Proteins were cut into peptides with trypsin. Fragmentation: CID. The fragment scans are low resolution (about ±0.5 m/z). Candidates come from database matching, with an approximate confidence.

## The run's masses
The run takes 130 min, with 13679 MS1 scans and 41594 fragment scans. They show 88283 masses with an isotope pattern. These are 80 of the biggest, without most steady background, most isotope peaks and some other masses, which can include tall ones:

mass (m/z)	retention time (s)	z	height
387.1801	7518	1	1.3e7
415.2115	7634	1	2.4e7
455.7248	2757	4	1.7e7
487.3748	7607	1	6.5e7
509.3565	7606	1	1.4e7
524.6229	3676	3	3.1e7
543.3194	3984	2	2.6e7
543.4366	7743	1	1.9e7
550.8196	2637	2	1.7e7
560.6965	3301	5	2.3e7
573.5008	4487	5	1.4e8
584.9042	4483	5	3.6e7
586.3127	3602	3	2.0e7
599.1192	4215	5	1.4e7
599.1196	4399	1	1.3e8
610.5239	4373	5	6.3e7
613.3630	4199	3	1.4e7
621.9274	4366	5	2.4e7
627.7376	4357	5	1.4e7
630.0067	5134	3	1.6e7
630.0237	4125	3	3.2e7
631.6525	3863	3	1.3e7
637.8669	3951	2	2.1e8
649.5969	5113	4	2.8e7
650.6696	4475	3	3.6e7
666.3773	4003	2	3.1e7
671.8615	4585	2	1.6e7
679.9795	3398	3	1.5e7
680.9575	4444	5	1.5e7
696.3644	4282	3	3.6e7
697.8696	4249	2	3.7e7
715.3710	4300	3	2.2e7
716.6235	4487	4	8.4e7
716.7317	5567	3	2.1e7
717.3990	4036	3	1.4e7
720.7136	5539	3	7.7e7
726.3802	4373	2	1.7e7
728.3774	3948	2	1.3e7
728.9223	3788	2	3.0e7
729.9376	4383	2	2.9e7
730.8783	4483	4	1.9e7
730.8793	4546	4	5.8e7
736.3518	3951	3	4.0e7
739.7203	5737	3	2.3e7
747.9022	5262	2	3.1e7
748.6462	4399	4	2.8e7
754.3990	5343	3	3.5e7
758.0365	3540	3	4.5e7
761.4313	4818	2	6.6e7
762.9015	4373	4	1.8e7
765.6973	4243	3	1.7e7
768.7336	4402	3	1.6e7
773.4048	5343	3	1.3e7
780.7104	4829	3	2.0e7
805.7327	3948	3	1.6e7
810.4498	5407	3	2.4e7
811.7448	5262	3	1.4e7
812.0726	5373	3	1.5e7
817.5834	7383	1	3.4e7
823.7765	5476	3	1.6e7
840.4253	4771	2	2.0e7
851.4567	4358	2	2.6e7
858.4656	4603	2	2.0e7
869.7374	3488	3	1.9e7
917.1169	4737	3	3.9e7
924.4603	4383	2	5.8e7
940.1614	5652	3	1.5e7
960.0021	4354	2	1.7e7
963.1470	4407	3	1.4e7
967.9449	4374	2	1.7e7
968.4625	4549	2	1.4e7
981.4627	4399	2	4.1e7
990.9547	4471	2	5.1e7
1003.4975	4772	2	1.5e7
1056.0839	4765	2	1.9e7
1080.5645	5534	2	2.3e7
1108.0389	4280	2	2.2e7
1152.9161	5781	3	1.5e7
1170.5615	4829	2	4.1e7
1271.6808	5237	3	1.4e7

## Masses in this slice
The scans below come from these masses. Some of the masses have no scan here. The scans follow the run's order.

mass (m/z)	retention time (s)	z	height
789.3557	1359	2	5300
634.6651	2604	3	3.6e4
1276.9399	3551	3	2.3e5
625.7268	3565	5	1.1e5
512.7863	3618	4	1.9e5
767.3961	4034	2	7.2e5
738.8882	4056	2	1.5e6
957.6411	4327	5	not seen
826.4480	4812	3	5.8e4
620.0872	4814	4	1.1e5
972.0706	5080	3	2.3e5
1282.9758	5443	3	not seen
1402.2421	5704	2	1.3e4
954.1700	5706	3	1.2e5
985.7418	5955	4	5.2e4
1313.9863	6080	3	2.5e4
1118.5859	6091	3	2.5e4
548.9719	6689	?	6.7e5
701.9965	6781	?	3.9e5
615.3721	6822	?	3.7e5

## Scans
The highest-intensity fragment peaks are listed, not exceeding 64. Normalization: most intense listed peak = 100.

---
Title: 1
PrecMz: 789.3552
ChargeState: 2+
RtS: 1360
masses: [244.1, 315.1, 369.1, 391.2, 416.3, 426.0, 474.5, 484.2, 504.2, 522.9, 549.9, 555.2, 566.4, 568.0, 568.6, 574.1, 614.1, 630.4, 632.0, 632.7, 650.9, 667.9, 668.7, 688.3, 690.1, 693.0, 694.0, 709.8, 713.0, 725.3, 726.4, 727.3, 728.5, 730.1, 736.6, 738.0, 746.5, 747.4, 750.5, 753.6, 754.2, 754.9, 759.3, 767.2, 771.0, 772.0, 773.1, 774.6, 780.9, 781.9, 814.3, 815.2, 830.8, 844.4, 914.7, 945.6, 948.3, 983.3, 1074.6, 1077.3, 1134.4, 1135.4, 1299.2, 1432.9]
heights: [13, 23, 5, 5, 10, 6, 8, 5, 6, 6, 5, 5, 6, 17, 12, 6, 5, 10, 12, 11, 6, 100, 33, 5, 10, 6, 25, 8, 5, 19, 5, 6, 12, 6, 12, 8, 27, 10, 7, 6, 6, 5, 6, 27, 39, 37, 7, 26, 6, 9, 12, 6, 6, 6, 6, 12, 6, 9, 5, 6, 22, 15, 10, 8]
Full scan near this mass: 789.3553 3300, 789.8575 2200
Proposed peptides:
1) (cam)-ADAEGESDLENSRK	0.70
Explained peaks:
m/z 504.2: y4
m/z 746.5: y6
m/z 1134.4: y10
m/z 568.0: y10++
m/z 632.7: y11++
m/z 667.9: y12++
m/z 725.3: y13++
m/z 244.1: b2
m/z 315.1: b3
m/z 630.4: b6
m/z 945.6: b9
m/z 1074.6: b10
m/z 728.5: y6-H2O
m/z 844.4: y7-NH3
m/z 426.0: b4-H2O
m/z 814.3: b8-H2O
m/z 416.3: a4
m/z 747.4: y6 13C
m/z 815.2: b8-H2O 13C
m/z 1135.4: y10 13C

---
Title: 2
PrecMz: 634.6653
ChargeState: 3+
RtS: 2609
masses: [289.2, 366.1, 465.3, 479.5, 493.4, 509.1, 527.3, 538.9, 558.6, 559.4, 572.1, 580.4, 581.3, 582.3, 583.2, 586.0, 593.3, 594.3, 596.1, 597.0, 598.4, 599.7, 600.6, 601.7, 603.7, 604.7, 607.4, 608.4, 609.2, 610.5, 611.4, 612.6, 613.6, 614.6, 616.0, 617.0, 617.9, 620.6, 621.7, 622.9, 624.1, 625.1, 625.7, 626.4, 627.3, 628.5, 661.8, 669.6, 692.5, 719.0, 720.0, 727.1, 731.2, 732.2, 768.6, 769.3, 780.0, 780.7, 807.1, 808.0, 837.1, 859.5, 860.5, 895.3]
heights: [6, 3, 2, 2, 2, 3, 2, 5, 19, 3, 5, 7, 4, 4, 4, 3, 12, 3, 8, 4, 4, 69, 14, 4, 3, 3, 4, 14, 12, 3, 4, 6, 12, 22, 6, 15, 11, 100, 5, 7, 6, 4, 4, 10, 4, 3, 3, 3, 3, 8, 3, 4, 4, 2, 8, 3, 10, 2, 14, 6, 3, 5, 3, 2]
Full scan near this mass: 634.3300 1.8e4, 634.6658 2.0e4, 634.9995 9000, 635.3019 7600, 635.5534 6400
Proposed peptides:
1) DIHVVHFHGQTLLDNR isolated at M+1	0.90
Explained peaks:
m/z 289.2: y2
m/z 859.5: y7
m/z 558.6: y14+++
m/z 596.1: y15+++
m/z 465.3: b4
m/z 807.1: b14++
m/z 860.5: y7 13C

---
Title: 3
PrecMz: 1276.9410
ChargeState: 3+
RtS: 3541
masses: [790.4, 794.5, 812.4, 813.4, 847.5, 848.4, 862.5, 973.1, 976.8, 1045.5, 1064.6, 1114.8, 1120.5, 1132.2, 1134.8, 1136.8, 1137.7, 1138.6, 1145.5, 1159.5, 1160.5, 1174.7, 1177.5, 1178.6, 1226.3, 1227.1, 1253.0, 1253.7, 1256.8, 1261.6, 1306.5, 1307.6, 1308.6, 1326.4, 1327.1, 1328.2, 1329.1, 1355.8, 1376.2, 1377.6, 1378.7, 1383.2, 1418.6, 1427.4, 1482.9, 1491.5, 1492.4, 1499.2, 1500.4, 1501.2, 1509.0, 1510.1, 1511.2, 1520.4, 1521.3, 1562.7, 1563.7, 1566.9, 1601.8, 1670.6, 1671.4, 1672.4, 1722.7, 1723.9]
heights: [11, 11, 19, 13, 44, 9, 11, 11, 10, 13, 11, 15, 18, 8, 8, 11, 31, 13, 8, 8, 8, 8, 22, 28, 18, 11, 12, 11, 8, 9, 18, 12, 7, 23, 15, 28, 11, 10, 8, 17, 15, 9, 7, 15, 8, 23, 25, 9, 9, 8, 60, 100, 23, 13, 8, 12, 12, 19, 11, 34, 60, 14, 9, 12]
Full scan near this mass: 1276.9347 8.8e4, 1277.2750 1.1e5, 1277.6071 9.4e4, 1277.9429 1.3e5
Proposed peptides:
1) SGGASEPLLPHQPSLETQLYC(cam)GQAEGGSEGPSTSGTLK isolated at M+1	0.85
Explained peaks:
m/z 790.4: y8
m/z 847.5: y9
m/z 1120.5: y12
m/z 1177.5: y13
m/z 1306.5: y14
m/z 1377.6: y15
m/z 1562.7: y17
m/z 1722.7: y18
m/z 1114.8: y22++
m/z 1509.0: y29++
m/z 1670.6: y32++
m/z 812.4: b9
m/z 1226.3: b23++
m/z 1261.6: b24++
m/z 1326.4: b25++
m/z 1045.5: y11-H2O
m/z 1159.5: y13-H2O
m/z 1160.5: y13-NH3
m/z 813.4: b9 13C
m/z 848.4: y9 13C
m/z 1307.6: y14 13C
m/z 1378.7: y15 13C
m/z 1563.7: y17 13C

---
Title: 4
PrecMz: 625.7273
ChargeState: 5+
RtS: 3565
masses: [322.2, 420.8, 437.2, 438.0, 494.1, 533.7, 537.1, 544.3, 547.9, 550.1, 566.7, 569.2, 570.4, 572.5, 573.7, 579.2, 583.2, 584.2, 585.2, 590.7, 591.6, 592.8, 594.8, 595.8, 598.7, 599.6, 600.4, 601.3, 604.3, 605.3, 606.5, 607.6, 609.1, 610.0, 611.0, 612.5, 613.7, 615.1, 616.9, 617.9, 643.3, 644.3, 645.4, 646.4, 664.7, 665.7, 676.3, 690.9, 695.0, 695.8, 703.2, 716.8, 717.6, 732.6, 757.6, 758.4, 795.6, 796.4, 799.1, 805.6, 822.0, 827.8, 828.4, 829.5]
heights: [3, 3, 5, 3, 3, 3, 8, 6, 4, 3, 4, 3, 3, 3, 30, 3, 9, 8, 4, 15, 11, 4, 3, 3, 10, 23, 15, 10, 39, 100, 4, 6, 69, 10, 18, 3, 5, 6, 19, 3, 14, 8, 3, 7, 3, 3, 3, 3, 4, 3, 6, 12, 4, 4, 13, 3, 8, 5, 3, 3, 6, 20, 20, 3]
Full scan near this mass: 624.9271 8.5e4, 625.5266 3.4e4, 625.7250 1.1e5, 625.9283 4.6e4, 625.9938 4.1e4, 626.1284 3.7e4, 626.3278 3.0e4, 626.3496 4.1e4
Proposed peptides: unassigned

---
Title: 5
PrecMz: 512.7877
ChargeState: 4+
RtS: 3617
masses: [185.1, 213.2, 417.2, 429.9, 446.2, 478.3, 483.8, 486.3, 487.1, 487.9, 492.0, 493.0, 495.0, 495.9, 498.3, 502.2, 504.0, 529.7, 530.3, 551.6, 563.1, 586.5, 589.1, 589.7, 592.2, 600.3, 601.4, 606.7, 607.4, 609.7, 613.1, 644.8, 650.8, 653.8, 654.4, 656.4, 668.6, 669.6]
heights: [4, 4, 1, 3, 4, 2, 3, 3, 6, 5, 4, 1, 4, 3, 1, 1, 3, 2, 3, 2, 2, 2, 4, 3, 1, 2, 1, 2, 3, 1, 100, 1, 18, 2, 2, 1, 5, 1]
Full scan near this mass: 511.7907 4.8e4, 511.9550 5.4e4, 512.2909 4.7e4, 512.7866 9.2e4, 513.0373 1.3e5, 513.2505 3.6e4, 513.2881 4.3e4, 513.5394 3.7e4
Proposed peptides:
1) VLALH(cam)TNALAELRDDALR	0.20
2) (cam)-VLALHTNALAELRDDALR	0.15
The peaks do not settle the modification site.
Explained peaks, assuming the first:
m/z 586.5: y10++
m/z 650.8: y17+++
m/z 213.2: b2
m/z 185.1: a2
m/z 613.1: y16+++ or y11-H2O++

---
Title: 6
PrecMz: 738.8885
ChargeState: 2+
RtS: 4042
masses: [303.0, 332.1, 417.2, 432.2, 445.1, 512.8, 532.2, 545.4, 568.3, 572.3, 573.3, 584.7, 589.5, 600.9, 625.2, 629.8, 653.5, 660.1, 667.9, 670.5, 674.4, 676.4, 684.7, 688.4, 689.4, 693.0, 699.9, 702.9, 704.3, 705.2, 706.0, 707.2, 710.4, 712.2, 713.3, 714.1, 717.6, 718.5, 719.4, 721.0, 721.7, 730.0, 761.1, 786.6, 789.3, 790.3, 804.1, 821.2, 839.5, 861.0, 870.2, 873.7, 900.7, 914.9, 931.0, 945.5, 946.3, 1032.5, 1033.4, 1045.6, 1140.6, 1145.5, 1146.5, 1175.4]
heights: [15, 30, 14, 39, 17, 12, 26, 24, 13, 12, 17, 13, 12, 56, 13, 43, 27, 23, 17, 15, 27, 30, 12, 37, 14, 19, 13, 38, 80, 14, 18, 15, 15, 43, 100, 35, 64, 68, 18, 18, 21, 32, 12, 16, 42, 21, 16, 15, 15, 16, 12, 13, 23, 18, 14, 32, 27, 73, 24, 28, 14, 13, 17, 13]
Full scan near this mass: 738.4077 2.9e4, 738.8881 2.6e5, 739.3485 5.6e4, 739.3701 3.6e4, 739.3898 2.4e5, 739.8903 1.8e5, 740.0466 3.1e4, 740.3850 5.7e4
Proposed peptides:
1) AFLLSGVDELEQR	0.99
Explained peaks:
m/z 303.0: y2
m/z 432.2: y3
m/z 545.4: y4
m/z 674.4: y5
m/z 789.3: y6
m/z 945.5: y8
m/z 1032.5: y9
m/z 1145.5: y10
m/z 573.3: y10++
m/z 629.8: y11++
m/z 332.1: b3
m/z 532.2: b5
m/z 589.5: b6
m/z 688.4: b7
m/z 1045.6: b10
m/z 670.5: b7-H2O
m/z 417.2: a4
m/z 445.1: b4 or y7++
m/z 730.0: prec-H2O++
m/z 689.4: b7 13C
m/z 790.3: y6 13C
m/z 1033.4: y9 13C

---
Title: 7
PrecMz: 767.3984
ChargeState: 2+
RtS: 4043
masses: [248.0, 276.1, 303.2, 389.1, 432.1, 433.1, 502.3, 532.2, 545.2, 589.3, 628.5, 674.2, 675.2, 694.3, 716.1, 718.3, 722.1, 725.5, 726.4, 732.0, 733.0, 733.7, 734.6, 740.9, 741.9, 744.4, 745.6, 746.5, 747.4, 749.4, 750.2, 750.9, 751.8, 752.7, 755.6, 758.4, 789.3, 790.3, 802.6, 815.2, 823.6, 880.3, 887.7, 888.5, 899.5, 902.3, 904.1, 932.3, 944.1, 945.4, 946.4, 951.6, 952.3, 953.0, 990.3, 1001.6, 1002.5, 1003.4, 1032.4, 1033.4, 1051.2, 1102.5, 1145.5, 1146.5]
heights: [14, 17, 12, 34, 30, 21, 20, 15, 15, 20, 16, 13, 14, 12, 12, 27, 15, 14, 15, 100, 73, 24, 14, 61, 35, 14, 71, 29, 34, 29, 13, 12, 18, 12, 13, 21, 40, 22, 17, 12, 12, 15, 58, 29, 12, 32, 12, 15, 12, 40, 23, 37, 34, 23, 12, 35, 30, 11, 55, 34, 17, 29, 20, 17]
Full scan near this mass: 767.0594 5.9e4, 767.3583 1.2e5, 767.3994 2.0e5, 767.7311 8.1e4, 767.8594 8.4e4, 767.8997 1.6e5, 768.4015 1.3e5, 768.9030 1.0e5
Against scan 6, this peptide measures about 57.02 Da heavier. Recurring here: that scan's y2, y3, y4, y5, y6, y8, y9 and y10. Moved by the same mass: that scan's b3 to 389.1, b5 to 589.3, b10 to 1102.5.
Proposed peptides:
1) (cam)-AFLLSGVDELEQR	0.60
Explained peaks:
m/z 303.2: y2
m/z 432.1: y3
m/z 545.2: y4
m/z 674.2: y5
m/z 789.3: y6
m/z 945.4: y8
m/z 1032.4: y9
m/z 1145.5: y10
m/z 276.1: b2
m/z 389.1: b3
m/z 502.3: b4
m/z 589.3: b5
m/z 1102.5: b10
m/z 248.0: a2
m/z 758.4: prec-H2O++
m/z 790.3: y6 13C
m/z 946.4: y8 13C
m/z 1033.4: y9 13C
m/z 1146.5: y10 13C

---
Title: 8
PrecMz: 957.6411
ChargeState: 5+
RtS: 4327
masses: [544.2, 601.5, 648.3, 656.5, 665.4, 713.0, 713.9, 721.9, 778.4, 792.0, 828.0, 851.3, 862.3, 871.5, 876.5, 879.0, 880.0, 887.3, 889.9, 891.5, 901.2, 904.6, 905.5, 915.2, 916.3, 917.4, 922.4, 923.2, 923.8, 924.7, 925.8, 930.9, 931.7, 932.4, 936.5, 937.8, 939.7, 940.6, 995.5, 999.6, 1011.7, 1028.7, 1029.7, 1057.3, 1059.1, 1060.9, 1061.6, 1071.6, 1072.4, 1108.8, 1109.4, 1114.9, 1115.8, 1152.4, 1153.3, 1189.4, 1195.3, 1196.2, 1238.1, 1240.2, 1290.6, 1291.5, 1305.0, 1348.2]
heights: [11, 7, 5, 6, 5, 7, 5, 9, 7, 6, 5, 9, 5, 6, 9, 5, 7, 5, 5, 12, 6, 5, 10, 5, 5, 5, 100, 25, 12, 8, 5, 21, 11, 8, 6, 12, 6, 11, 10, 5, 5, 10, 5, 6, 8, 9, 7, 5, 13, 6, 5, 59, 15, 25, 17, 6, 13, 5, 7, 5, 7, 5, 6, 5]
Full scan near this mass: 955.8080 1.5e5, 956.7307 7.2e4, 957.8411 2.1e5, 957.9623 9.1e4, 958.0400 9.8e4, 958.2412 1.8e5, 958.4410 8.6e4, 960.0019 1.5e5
Proposed peptides:
1) RC(cam)VQPTESNEQIEETDVYQDLC(cam)WEHLSEEYVC(cam)SRPLVGK isolated at M+1	0.90
Explained peaks:
m/z 1028.7: y25+++
m/z 1114.9: y27+++
m/z 1152.4: y28+++
m/z 1195.3: y29+++
m/z 544.2: b4
m/z 871.5: b7
m/z 1072.4: b9
m/z 721.9: b12++
m/z 851.3: b14++
m/z 940.6: b8-H2O

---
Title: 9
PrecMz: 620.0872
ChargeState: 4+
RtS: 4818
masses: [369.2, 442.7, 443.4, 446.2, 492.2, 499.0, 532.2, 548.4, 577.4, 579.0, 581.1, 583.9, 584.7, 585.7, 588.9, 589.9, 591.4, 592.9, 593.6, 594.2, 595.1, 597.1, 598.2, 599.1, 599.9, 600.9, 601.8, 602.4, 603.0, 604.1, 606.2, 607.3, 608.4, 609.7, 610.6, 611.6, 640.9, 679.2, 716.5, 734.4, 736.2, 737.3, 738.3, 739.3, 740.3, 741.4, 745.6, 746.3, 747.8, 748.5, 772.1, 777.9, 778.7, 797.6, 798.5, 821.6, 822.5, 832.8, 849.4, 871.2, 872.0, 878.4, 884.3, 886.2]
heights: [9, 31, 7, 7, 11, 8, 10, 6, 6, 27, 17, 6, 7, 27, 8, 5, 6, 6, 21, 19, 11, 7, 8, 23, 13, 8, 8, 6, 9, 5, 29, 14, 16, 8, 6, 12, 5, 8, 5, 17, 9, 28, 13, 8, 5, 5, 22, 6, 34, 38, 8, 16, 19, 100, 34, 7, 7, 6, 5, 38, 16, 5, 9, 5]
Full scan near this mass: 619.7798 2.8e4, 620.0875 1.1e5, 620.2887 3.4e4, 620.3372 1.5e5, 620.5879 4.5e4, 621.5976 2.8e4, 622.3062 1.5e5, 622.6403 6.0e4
Proposed peptides:
1) GSVSLKELNARPLEVFMC(cam)SVLK	0.99
Explained peaks:
m/z 446.2: y4
m/z 606.2: y5
m/z 737.3: y6
m/z 369.2: y6++
m/z 884.3: y7
m/z 442.7: y7++
m/z 778.7: y20+++
m/z 747.8: b14++
m/z 797.6: b15++
m/z 532.2: b15+++
m/z 871.2: b16++
m/z 607.3: y5 13C
m/z 738.3: y6 13C

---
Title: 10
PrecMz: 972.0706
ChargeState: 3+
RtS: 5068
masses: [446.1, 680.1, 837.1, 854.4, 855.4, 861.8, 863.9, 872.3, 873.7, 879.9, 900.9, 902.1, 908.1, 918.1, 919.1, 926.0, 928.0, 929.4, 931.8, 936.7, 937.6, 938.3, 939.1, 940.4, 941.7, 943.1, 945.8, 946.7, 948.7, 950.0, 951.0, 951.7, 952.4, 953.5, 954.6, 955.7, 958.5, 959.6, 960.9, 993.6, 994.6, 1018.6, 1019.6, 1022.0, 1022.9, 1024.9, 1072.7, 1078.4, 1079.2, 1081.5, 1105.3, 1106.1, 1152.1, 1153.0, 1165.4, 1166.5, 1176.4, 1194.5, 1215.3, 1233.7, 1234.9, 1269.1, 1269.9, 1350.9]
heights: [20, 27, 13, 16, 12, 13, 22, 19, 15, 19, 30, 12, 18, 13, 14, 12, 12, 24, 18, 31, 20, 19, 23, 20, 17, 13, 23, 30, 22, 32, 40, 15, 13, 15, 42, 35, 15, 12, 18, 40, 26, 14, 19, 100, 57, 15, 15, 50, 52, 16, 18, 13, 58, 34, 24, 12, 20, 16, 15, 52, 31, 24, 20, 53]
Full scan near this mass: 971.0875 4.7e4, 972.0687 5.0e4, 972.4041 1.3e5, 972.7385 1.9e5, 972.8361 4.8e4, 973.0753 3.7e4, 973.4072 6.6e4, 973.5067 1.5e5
Proposed peptides: unknown

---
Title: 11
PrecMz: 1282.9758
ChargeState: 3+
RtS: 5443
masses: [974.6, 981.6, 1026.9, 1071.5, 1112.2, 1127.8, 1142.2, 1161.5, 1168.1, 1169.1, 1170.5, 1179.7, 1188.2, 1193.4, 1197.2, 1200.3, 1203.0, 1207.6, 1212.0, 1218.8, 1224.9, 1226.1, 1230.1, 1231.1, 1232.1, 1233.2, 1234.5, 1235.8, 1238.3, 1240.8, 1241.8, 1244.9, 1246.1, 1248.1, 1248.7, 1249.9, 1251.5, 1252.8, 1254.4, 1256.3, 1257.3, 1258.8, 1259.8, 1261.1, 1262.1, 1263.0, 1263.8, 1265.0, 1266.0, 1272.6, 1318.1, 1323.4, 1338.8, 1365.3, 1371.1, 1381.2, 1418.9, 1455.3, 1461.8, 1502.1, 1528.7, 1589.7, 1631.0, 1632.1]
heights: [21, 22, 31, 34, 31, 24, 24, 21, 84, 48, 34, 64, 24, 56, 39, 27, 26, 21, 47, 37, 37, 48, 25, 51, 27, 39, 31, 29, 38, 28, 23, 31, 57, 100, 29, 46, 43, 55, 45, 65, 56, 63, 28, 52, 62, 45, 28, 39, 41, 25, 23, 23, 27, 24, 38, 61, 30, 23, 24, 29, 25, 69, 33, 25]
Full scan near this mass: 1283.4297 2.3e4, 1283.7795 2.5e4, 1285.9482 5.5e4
Proposed peptides: unknown

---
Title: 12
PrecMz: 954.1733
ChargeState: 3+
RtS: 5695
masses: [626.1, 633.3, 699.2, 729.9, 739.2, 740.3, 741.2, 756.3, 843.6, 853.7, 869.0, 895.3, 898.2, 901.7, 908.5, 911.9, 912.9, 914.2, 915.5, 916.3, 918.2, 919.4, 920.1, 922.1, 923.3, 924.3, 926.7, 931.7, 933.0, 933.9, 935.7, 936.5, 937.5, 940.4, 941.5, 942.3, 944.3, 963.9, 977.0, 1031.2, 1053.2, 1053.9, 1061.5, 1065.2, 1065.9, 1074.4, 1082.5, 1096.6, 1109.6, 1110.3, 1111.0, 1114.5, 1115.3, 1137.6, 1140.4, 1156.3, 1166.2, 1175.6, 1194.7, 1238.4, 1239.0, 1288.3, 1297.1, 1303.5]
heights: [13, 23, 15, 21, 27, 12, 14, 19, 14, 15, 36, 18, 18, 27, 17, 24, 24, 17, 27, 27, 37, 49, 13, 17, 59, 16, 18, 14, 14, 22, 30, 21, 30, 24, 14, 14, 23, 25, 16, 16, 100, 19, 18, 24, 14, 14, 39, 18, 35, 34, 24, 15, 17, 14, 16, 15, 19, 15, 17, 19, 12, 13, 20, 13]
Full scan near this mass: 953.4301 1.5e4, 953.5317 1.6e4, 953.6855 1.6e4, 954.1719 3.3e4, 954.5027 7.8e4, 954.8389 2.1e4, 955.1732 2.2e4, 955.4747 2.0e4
Proposed peptides:
1) (cam)-GASLSGLLPAQTSLEYALLDAVTQQEK	0.30
Explained peaks:
m/z 633.3: y5
m/z 918.2: y8
m/z 1053.2: y19++
m/z 1109.6: y20++
m/z 1166.2: y21++
m/z 1194.7: y22++
m/z 1238.4: y23++
m/z 756.3: b8
m/z 915.5: b18++
m/z 1065.2: b21++
m/z 1114.5: b22++

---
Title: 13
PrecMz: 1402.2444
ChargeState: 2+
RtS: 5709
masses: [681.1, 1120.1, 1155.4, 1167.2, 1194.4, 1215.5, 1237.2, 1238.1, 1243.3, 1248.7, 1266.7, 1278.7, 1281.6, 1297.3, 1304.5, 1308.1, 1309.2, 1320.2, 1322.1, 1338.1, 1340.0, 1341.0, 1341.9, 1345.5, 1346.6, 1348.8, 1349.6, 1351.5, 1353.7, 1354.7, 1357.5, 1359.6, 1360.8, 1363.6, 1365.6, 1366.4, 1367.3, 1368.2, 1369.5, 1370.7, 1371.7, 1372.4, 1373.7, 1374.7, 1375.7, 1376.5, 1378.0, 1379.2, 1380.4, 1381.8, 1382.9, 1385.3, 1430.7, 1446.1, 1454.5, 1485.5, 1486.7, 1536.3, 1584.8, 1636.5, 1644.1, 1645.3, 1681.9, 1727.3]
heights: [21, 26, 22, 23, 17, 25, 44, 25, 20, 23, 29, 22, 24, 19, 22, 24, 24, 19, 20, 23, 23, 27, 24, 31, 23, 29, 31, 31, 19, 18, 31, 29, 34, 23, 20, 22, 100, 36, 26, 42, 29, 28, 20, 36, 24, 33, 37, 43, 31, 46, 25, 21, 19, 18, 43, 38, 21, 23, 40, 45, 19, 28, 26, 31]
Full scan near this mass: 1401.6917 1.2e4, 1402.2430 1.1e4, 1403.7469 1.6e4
Proposed peptides:
1) GASLSGLLPAQTSLEYALLDAVTQQEK	0.60
2) WGIKVASIQPGGFLTNIAGTSDKWEK	0.10
More than one peptide fits the precursor and some of the fragments.
Explained peaks, assuming the first:
m/z 1215.5: y11
m/z 1373.7: y26++
m/z 1278.7: b14-H2O

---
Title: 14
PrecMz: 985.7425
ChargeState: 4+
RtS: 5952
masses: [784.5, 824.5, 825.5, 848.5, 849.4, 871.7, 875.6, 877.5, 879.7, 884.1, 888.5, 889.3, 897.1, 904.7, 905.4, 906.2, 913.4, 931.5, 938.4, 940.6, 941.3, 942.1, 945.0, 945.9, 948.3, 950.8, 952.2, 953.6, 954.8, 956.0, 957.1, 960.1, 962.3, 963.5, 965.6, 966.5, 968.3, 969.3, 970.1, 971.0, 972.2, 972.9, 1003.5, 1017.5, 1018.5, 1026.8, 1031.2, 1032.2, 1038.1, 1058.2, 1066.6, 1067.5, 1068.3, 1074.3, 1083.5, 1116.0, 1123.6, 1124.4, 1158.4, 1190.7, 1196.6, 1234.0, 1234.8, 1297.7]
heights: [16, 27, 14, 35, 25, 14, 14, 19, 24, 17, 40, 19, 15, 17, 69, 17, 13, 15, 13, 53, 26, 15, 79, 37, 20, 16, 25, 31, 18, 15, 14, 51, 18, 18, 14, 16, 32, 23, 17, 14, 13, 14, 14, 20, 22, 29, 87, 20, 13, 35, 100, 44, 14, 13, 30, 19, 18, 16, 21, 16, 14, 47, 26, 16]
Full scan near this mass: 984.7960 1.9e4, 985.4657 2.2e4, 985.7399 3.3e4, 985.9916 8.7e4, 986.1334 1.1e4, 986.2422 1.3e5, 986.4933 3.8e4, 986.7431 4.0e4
Proposed peptides: no confident match

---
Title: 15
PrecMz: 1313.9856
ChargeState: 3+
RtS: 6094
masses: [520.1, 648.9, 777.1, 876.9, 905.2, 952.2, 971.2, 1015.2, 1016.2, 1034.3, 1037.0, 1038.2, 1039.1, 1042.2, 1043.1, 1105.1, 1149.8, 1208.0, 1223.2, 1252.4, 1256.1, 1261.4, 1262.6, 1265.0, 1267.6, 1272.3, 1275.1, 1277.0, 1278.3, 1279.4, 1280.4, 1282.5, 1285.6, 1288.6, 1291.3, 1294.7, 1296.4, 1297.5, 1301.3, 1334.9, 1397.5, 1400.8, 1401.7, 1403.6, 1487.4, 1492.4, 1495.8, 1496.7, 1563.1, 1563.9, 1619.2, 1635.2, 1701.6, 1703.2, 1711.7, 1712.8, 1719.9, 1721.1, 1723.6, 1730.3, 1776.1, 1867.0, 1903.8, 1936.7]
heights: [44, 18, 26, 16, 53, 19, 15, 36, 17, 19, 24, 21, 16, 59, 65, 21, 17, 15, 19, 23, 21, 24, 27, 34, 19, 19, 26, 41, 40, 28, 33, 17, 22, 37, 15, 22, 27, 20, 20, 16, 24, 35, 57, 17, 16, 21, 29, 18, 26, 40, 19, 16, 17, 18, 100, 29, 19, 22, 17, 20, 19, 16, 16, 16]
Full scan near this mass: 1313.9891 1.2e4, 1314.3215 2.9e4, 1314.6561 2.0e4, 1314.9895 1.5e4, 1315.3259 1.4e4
Proposed peptides: unassigned

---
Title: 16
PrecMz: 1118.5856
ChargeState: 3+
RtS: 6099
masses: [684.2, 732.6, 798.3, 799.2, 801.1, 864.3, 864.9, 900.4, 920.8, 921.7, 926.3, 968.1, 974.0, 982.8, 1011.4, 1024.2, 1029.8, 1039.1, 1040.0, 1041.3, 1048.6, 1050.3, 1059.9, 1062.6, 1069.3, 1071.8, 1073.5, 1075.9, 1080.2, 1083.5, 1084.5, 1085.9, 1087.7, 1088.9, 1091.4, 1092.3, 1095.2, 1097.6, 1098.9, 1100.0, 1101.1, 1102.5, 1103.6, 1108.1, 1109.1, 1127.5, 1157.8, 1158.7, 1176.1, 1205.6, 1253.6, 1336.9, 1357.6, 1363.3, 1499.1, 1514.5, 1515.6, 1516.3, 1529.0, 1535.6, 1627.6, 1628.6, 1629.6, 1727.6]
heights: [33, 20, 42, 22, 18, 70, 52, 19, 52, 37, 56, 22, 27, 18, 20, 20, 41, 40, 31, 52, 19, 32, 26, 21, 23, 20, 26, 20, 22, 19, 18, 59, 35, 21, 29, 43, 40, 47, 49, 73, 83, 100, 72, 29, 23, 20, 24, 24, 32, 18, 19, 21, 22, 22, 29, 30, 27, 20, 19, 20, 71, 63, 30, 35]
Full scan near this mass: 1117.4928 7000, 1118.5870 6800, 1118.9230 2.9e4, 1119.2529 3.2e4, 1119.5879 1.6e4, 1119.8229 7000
Proposed peptides:
1) (cam)-GQVLSVC(cam)VEEENIIPYITNVLQNPDLALR	0.40
Explained peaks:
m/z 684.2: y6
m/z 798.3: y7
m/z 926.3: y8
m/z 1039.1: y9
m/z 864.3: y15++
m/z 920.8: y16++
m/z 1098.9: y19++
m/z 1357.6: y23++
m/z 801.1: b7
m/z 900.4: b8
m/z 1514.5: b13
m/z 1627.6: b14
m/z 1157.8: b20++
m/z 968.1: y17-H2O++
m/z 1011.4: b9-H2O
m/z 1205.6: b21-H2O++
m/z 799.2: y7 13C
m/z 1040.0: y9 13C
m/z 1515.6: b13 13C
m/z 1628.6: b14 13C

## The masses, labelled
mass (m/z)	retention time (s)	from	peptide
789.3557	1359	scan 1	(cam)-ADAEGESDLENSRK (uncertain)
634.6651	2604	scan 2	DIHVVHFHGQTLLDNR isolated at M+1
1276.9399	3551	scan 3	SGGASEPLLPHQPSLETQLYC(cam)GQAEGGSEGPSTSGTLK isolated at M+1
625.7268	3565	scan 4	unknown
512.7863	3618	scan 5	VLALH(cam)TNALAELRDDALR (only a guess)
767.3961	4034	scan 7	(cam)-AFLLSGVDELEQR (uncertain)
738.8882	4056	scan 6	AFLLSGVDELEQR
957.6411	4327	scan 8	RC(cam)VQPTESNEQIEETDVYQDLC(cam)WEHLSEEYVC(cam)SRPLVGK isolated at M+1
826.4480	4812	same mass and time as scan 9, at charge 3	GSVSLKELNARPLEVFMC(cam)SVLK
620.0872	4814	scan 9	GSVSLKELNARPLEVFMC(cam)SVLK
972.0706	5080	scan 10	unknown
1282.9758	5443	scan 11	unknown
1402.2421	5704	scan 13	GASLSGLLPAQTSLEYALLDAVTQQEK (uncertain)
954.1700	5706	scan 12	(cam)-GASLSGLLPAQTSLEYALLDAVTQQEK (only a guess)
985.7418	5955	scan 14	unknown
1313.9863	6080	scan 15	unknown
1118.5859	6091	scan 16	(cam)-GQVLSVC(cam)VEEENIIPYITNVLQNPDLALR (only a guess)
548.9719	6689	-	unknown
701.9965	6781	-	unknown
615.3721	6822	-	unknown